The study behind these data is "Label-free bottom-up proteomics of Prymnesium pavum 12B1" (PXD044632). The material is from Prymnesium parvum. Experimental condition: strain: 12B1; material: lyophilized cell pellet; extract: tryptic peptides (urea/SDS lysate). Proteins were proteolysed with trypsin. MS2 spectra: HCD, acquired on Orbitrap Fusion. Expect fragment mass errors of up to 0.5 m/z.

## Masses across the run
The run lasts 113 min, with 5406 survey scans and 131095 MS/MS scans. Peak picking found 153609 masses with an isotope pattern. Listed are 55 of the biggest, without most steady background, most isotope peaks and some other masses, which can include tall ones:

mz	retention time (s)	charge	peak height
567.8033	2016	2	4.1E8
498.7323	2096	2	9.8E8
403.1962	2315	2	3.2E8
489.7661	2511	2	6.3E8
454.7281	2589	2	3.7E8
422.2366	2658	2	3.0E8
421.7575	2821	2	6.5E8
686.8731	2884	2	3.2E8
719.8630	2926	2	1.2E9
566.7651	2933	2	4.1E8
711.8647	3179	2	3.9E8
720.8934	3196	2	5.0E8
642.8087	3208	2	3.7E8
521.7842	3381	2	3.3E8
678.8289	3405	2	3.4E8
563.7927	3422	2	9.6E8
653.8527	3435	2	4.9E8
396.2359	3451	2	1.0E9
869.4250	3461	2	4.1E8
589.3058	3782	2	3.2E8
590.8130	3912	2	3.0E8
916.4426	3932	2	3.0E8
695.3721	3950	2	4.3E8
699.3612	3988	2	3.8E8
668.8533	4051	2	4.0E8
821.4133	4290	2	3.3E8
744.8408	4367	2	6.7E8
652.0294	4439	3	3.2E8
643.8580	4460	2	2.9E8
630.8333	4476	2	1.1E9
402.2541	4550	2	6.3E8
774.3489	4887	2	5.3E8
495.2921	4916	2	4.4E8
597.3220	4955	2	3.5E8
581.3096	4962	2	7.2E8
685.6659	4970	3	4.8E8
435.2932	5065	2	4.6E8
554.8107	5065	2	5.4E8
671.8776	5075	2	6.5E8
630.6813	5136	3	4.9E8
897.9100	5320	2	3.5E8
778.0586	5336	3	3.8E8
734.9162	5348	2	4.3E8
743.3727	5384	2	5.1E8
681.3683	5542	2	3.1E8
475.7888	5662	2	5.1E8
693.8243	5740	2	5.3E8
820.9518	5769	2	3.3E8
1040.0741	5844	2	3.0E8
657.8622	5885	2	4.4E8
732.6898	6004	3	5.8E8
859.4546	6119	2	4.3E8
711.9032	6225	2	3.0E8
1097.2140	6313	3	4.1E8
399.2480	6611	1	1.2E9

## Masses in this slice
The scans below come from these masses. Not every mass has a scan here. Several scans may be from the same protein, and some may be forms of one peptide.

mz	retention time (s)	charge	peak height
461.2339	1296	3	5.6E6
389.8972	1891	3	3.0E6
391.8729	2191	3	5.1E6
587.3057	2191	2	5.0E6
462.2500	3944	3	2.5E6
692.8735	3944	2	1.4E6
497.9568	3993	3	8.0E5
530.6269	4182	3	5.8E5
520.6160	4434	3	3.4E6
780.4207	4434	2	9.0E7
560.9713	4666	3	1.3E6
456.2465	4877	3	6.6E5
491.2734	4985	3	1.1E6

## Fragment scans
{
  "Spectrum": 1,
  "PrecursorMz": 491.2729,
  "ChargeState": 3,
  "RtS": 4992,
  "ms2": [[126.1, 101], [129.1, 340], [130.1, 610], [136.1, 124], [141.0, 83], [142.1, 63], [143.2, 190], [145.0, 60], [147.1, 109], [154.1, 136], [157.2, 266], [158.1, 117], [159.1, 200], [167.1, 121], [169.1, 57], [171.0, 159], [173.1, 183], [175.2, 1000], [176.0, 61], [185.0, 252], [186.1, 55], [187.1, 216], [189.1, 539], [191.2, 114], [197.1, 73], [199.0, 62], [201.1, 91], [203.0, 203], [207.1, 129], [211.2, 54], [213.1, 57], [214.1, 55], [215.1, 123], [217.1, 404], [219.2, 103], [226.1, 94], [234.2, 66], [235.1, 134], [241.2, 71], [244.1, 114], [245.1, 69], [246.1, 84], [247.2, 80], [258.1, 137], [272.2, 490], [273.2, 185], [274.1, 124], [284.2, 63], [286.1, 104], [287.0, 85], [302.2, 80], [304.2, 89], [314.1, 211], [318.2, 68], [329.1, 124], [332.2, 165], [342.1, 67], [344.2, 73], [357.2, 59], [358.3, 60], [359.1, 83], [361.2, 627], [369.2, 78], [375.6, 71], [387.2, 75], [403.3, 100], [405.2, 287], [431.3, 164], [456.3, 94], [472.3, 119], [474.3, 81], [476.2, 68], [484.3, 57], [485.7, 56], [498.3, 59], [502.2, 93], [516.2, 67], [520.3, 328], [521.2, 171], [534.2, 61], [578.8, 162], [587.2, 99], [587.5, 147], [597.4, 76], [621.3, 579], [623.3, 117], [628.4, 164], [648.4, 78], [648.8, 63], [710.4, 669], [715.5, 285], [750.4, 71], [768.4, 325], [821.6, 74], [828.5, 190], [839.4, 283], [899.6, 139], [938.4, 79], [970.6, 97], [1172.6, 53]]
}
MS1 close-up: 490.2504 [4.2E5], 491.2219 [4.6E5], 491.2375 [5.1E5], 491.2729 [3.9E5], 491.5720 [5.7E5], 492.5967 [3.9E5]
Peak annotations: 175.2 y1, 189.1 a2, 217.1 b2, 715.5 y6, 157.2 y1-H2O, 828.5 y7, 628.4 y12 2+, 431.3 b4, 578.8 y11 2+, 587.5 y5, 899.6 y8, 472.3 y4, 970.6 y9, 502.2 b5, 246.1 y2, 359.1 y3, 358.3 y6 2+, 484.3 b5-H2O
Ranked matches:
1) SEVDAAALKDIIAR - 0.99
Source protein: threonine synthase (AB1Y20_002881, A0AB34JC00)

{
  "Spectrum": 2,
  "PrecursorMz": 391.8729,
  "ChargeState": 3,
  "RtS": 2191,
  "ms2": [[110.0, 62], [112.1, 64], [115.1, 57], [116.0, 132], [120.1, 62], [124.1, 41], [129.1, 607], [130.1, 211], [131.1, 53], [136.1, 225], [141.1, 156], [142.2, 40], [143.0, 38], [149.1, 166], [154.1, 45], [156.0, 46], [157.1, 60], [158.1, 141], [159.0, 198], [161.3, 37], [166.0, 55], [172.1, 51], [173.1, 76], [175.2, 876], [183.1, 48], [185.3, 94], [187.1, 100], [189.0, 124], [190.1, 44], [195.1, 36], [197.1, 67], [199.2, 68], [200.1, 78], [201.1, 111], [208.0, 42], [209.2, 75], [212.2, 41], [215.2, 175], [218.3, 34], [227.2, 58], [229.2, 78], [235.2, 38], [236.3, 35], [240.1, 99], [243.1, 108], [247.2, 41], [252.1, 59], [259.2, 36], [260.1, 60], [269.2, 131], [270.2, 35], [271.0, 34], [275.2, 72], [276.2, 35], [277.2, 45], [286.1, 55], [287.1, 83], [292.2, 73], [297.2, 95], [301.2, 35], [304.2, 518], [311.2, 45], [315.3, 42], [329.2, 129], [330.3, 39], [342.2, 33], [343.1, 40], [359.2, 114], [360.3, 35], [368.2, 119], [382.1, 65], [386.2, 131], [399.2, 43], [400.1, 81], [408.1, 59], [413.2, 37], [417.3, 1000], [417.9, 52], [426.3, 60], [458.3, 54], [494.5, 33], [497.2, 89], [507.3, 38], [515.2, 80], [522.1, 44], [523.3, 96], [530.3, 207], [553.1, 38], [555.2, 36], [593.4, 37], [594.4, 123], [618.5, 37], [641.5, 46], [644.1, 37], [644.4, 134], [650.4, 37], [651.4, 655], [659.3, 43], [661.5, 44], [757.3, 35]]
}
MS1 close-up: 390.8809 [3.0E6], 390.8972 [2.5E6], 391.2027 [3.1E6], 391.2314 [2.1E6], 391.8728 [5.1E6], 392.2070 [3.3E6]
Peak annotations: 417.3 y3, 175.2 y1, 304.2 y2, 530.3 y4, 159.0 a2, 158.1 y1-NH3 or b3 2+, 644.4 b6, 386.2 b4, 368.2 b4-H2O, 187.1 b2, 297.2 b3-H2O, 287.1 y2-NH3 or a3, 515.2 b5, 757.3 b7
Ranked matches:
1) GEKAEEILER - 0.99
Source protein: 50S ribosomal protein L5, chloroplastic (AB1Y20_003633, A0AB34J736)

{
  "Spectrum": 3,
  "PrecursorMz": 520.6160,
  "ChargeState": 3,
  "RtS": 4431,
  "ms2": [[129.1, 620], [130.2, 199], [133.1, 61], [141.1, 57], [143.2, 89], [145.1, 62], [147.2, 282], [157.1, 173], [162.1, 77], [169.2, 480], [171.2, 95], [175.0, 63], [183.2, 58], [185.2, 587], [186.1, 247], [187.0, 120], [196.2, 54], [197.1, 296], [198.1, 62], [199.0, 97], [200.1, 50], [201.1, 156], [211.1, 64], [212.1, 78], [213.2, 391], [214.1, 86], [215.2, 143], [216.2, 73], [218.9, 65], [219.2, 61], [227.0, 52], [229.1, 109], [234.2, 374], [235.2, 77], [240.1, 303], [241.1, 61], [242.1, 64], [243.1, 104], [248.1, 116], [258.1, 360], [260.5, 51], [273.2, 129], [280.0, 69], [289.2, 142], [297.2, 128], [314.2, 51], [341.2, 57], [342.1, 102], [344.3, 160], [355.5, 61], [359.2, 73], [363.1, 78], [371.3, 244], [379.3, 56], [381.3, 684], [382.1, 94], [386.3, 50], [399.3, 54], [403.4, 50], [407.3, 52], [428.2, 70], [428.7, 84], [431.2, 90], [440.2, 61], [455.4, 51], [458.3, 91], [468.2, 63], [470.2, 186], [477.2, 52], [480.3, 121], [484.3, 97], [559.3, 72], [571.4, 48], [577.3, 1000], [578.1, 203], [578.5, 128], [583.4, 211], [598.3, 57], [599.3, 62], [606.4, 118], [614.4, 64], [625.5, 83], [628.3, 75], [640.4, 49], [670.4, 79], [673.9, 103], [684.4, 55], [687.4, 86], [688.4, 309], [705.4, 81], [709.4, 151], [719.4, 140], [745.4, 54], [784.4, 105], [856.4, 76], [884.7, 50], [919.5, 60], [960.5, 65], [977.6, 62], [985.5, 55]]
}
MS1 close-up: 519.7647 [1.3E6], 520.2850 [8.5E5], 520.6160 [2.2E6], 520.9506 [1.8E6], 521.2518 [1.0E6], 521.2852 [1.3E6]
Peak annotations: 577.3 y5, 381.3 y3, 129.1 y1-H2O, 185.2 a2, 213.2 b2, 234.2 y2, 688.4 y6-NH3, 147.2 y1, 583.4 b5, 578.1 y5 M+1, 470.2 b4, 709.4 b7-H2O, 289.2 y5 2+, 480.3 y4, 342.1 b3, 382.1 y3 M+1, 687.4 y6-H2O, 428.7 b8 2+, 705.4 y6, 670.4 b6, 559.3 y5-H2O, 977.6 y9, 314.2 a3
Ranked matches:
1) VLEQLSGQQPVFSK - 0.99
Source protein: 50S ribosomal protein L5, chloroplastic (AB1Y20_003633, A0AB34J736)

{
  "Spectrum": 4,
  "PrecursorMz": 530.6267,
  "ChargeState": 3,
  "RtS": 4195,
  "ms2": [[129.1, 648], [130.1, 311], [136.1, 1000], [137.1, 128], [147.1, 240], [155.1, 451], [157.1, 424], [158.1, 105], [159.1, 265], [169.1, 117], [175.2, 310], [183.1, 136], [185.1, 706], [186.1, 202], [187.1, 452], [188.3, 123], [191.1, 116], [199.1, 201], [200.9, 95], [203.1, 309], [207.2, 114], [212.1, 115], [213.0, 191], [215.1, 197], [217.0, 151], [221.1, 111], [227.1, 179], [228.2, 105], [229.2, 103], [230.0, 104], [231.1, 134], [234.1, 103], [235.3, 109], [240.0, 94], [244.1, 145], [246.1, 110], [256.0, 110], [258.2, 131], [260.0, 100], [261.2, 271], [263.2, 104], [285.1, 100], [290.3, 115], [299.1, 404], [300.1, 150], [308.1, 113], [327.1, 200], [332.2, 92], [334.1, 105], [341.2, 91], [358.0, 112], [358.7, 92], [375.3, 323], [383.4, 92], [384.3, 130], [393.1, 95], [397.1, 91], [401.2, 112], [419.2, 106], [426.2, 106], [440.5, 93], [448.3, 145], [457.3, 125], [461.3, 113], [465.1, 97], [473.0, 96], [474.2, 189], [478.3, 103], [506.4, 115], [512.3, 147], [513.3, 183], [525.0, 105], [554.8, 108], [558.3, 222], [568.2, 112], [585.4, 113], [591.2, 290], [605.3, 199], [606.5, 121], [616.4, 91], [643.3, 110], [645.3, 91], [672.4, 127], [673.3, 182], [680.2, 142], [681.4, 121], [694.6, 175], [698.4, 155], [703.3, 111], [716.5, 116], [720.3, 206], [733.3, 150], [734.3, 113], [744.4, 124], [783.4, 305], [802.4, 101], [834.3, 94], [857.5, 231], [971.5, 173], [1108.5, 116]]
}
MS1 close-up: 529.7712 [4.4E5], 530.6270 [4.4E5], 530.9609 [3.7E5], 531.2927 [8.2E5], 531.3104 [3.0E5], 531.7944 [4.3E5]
Peak annotations: 185.1 b2, 157.1 a2 or y1-H2O, 175.2 y1, 857.5 y8, 558.3 y5, 673.3 y6, 971.5 y9, 733.3 b7, 457.3 y4, 744.4 y7, 1108.5 y10, 703.3 y13 2+, 554.8 y10 2+, 525.0 precursor-H2O 3+
Ranked matches:
1) IAALLHNLADTPANR - 0.99
Source protein: Protein HGH1 homolog (AB1Y20_020434, A0AB34JY34)

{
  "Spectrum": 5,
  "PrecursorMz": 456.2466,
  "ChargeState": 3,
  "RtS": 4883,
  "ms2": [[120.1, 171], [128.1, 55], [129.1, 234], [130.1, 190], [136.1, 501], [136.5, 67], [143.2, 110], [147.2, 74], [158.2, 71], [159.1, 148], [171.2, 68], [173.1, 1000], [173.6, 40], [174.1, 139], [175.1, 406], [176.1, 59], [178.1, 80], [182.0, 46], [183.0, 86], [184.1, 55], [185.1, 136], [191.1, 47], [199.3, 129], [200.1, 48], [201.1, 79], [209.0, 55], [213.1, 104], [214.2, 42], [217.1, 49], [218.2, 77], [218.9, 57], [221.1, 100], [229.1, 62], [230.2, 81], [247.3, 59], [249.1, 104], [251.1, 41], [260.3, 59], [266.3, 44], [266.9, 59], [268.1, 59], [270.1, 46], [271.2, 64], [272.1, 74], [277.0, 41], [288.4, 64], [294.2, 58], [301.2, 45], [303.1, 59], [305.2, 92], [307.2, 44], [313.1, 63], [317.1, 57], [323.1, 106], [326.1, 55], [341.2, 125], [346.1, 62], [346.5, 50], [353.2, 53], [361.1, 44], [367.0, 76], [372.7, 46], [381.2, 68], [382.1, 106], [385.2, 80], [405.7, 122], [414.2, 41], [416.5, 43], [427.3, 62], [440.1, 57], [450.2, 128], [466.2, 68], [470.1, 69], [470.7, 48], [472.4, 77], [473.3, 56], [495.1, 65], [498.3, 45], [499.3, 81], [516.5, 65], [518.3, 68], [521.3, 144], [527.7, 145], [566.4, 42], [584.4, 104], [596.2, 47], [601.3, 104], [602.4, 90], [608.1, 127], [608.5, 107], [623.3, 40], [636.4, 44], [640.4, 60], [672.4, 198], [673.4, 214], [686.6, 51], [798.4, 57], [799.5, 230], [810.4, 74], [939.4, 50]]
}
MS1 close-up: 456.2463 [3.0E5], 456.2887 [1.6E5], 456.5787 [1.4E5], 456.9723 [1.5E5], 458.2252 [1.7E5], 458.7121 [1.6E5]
Peak annotations: 173.1 a2, 175.1 y1, 672.4 y6, 527.7 y9 2+, 450.2 precursor-H2O 3+, 405.7 y7 2+, 601.3 y5, 472.4 y4
Ranked matches:
1) SLLDEHAEALLR - 0.99
Source protein: Uncharacterized protein (AB1Y20_017665, A0AB34JL73)

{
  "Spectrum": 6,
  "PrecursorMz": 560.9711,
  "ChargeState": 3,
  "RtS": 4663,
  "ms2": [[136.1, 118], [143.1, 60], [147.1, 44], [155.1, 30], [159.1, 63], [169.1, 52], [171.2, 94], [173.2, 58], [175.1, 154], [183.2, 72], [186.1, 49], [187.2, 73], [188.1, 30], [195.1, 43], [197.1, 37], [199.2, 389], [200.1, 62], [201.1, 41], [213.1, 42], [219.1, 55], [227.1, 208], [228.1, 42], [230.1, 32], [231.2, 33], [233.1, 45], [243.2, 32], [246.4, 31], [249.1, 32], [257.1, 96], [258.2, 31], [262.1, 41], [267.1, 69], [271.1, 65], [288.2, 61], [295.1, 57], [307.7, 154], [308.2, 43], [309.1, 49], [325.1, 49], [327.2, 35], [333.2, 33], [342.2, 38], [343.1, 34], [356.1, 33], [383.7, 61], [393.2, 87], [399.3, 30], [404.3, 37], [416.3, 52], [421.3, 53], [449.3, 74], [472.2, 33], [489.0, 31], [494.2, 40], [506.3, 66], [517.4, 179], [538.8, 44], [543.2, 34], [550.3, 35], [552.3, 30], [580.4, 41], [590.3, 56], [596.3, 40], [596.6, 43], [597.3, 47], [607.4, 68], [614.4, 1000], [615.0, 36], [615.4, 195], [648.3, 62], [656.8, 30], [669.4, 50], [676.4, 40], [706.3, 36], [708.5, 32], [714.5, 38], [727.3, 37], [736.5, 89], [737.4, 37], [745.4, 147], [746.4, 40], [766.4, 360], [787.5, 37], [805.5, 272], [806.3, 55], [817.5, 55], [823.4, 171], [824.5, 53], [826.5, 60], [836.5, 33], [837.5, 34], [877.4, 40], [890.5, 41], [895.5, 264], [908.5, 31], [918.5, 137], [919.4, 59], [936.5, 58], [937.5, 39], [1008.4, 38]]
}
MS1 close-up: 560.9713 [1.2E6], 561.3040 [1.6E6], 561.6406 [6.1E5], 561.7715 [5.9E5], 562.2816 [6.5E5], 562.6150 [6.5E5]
Peak annotations: 614.4 y5, 199.2 b2, 805.5 b8-H2O, 517.4 y4, 823.4 b8, 307.7 y5 2+, 175.1 y1, 745.4 y6, 918.5 b9-H2O, 171.2 a2, 736.5 b7, 449.3 b4, 288.2 y2, 919.4 b9-H2O M+1, 936.5 b9, 806.3 b8-H2O M+1, 824.5 b8 M+1, 416.3 y3, 746.4 y6 M+1, 937.5 b9 M+1, 737.4 b7 M+1, 550.3 b5
Ranked matches:
1) VVLHTDASLMPTQLR - 0.99
Source protein: Amine oxidase (AB1Y20_010887, A0AB34ISK6)

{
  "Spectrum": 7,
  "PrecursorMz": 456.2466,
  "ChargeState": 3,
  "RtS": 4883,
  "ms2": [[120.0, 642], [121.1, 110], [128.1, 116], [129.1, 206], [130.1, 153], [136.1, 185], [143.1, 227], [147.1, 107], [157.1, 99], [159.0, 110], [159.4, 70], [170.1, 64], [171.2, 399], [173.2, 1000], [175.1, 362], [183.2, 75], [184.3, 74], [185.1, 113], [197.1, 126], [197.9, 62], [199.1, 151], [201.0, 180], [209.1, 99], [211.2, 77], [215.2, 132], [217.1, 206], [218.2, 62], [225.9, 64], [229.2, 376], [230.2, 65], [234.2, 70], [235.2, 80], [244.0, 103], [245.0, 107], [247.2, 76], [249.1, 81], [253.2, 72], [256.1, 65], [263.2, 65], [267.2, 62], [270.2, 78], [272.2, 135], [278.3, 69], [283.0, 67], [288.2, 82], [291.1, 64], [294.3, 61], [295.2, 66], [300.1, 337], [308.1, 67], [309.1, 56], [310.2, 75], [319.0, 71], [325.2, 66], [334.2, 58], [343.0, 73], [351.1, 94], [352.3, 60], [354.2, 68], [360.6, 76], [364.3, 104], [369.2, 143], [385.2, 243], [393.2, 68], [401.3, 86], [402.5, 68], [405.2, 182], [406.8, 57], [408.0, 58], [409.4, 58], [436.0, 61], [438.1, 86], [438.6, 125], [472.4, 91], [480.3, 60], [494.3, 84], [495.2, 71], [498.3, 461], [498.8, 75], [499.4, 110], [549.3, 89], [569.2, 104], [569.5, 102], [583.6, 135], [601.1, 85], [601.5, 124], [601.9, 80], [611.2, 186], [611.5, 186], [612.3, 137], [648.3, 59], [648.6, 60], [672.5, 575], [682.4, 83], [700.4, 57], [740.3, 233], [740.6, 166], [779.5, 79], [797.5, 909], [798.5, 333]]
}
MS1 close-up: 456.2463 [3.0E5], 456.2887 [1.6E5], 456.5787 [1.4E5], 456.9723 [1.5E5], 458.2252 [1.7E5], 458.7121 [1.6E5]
Same precursor as scan 5 and at about the same time. The peaks in common include scan 5's y1, y4, y5 and y6.
Peak annotations: 173.2 a2, 672.5 y6, 175.1 y1, 405.2 y7 2+, 201.0 b2, 601.5 y5, 157.1 y1-H2O, 472.4 y4, 401.3 y3, 288.2 y2
Ranked matches:
1) SLLDEHAEALLR - 0.99
Source protein: Uncharacterized protein (AB1Y20_017665, A0AB34JL73)

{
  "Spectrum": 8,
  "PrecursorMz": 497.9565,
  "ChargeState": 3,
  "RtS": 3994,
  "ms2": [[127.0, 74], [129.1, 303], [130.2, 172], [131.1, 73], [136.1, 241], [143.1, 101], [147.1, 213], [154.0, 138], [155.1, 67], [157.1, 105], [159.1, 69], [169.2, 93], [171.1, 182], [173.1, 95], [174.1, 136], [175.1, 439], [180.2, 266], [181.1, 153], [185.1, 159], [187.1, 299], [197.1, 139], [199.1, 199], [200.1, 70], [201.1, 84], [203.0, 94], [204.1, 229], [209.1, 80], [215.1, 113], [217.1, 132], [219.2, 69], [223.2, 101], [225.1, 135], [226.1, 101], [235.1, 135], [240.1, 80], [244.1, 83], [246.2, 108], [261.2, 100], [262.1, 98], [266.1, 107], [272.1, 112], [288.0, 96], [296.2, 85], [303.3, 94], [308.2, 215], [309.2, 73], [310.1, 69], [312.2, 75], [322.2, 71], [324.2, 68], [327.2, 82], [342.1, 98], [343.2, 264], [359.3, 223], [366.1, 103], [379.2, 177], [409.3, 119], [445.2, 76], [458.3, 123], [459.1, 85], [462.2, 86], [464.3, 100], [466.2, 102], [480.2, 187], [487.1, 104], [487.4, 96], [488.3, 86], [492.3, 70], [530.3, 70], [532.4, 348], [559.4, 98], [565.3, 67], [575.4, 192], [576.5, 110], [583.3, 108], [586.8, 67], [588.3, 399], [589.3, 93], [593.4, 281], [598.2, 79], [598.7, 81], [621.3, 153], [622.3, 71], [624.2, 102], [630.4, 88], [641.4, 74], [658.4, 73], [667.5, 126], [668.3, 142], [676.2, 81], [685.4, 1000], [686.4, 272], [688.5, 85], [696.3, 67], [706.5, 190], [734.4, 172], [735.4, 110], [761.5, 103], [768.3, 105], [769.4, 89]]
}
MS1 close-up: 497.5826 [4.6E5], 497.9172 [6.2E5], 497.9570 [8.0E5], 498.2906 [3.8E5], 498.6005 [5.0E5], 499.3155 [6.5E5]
Peak annotations: 685.4 y6, 175.1 y1, 588.3 y5, 593.4 b6, 686.4 y6 M+1, 359.3 y3, 308.2 b3, 575.4 b6-H2O, 706.5 b7, 171.1 b2, 379.2 b4, 668.3 y6-NH3, 246.2 y2, 157.1 y1-H2O, 143.1 a2, 589.3 y5 M+1, 492.3 b5, 565.3 a6
Ranked matches:
1) LGHALTLTPTQLAR - 0.99
Source protein: Adenosine deaminase domain-containing protein (AB1Y20_008506, A0AB34IU26)

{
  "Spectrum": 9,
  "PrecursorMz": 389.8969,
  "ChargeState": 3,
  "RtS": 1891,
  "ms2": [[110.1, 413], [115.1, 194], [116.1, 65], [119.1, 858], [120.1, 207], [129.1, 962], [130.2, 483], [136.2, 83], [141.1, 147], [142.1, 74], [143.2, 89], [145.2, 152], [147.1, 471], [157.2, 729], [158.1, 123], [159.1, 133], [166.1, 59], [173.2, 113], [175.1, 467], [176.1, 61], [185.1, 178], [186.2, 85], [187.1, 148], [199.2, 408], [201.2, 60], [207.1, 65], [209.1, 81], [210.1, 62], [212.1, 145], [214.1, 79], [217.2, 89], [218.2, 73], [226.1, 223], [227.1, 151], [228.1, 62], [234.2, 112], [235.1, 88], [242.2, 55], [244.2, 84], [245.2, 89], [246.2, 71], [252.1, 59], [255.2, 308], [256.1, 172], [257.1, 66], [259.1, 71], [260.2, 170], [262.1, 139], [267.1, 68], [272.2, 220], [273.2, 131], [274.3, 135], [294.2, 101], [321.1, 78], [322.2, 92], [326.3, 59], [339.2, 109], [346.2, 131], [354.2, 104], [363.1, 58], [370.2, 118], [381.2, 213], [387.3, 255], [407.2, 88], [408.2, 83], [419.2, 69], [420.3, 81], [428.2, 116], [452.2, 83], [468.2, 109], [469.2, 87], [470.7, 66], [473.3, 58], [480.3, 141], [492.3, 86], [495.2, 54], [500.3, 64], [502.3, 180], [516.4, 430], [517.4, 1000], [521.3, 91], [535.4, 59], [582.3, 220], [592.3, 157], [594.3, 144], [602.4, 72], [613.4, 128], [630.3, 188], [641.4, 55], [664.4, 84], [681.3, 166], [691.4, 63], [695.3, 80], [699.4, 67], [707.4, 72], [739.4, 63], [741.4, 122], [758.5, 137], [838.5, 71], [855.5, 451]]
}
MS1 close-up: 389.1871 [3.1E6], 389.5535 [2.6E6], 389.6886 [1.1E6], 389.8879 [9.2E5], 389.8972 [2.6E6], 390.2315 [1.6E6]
Peak annotations: none made
Ranked matches: no confident match

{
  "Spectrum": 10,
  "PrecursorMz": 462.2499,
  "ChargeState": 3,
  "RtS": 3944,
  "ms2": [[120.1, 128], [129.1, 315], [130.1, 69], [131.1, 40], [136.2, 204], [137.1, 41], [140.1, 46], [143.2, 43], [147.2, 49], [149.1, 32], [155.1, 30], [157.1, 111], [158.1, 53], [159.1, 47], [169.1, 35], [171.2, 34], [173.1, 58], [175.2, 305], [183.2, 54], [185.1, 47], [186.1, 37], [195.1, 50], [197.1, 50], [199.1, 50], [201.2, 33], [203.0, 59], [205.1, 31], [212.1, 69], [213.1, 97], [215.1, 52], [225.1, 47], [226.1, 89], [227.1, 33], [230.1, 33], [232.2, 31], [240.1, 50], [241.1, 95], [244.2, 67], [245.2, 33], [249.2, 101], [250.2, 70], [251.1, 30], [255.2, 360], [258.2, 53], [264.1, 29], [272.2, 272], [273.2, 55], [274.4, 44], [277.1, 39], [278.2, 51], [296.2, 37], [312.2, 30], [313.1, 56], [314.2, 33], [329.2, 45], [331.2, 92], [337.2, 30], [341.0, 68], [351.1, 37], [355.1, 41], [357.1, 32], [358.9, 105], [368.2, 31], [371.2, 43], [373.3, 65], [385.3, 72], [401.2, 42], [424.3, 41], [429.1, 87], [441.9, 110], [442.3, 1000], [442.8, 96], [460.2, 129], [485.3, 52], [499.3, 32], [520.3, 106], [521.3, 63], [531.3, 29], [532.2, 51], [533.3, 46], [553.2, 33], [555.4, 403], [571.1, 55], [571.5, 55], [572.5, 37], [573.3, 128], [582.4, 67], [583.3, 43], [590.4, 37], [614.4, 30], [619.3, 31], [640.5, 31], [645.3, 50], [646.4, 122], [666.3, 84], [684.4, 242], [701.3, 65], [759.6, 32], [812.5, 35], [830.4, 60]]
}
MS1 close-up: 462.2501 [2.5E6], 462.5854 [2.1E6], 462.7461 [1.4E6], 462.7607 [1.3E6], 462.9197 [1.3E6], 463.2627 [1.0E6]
Peak annotations: 442.3 y4, 555.4 y5, 255.2 y2-NH3, 175.2 y1, 272.2 y2, 684.4 y6, 460.2 b4, 573.3 b5, 157.1 y1-H2O, 331.2 b3, 385.3 y3, 701.3 b6, 830.4 b7, 203.0 b2, 185.1 b2-H2O, 812.5 y7
Ranked matches:
1) SDKELQELGLPR - 0.99
Source protein: aspartate--tRNA ligase (AB1Y20_013434, A0AB34II90)

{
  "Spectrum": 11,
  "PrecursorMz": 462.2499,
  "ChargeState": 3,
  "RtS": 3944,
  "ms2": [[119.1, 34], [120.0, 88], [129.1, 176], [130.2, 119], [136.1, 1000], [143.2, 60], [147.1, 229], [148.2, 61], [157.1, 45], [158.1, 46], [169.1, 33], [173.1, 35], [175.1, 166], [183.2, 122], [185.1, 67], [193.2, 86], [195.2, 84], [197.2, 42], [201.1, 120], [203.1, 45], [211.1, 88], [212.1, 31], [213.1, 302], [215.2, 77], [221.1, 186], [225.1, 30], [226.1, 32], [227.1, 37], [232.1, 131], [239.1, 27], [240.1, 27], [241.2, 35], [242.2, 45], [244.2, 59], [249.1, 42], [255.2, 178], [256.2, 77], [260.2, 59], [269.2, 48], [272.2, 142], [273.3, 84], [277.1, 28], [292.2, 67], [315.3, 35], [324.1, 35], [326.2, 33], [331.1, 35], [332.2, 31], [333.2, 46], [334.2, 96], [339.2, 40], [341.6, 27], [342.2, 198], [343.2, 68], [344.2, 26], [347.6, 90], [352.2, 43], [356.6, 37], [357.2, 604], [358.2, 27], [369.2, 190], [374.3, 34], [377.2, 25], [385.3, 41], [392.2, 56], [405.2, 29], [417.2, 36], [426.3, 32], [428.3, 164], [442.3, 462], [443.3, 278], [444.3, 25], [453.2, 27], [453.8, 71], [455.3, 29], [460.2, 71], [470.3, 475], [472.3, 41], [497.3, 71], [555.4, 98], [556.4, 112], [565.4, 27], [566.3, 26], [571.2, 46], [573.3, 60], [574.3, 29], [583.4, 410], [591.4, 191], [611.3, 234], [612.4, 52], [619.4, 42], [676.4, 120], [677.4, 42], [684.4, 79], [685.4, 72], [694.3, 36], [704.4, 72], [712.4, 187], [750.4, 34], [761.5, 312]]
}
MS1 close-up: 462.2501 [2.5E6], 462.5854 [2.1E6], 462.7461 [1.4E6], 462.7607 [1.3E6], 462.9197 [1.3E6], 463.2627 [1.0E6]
Same precursor as scan 10 and at about the same time. Recurring here: that scan's b3, b4, b5, y1, y2, y3, y4 and y5.
Peak annotations: 442.3 y4, 255.2 y2-NH3, 175.1 y1, 272.2 y2, 556.4 b5-NH3, 555.4 y5, 193.2 y3 2+, 460.2 b4, 573.3 b5, 203.1 b2, 385.3 y3, 331.1 b3, 574.3 b5 M+1
Ranked matches:
1) SDKELQELGLPR - 0.99
Source protein: aspartate--tRNA ligase (AB1Y20_013434, A0AB34II90)

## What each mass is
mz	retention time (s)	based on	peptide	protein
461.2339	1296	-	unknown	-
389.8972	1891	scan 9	unknown	-
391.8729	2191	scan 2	GEKAEEILER	50S ribosomal protein L5, chloroplastic (A0AB34J736)
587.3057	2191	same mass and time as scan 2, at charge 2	GEKAEEILER	50S ribosomal protein L5, chloroplastic (A0AB34J736)
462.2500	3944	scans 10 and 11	SDKELQELGLPR	aspartate--tRNA ligase (A0AB34II90)
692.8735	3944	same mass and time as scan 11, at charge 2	SDKELQELGLPR	aspartate--tRNA ligase (A0AB34II90)
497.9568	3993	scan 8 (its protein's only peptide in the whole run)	LGHALTLTPTQLAR	Adenosine deaminase domain-containing protein (A0AB34IU26) (rests on one peptide)
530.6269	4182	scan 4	IAALLHNLADTPANR	Protein HGH1 homolog (A0AB34JY34)
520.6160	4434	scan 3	VLEQLSGQQPVFSK	50S ribosomal protein L5, chloroplastic (A0AB34J736)
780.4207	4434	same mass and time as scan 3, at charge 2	VLEQLSGQQPVFSK	50S ribosomal protein L5, chloroplastic (A0AB34J736)
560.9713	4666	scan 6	VVLHTDASLMPTQLR	Amine oxidase (A0AB34ISK6)
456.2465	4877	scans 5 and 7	SLLDEHAEALLR	Uncharacterized protein (A0AB34JL73)
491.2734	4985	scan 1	SEVDAAALKDIIAR	threonine synthase (A0AB34JC00)

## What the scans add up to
- Scans 2 and 3: 2 peptides of 50S ribosomal protein L5, chloroplastic (AB1Y20_003633, A0AB34J736). These scans cover residues 67-80 and 104-113 of its 205 residues.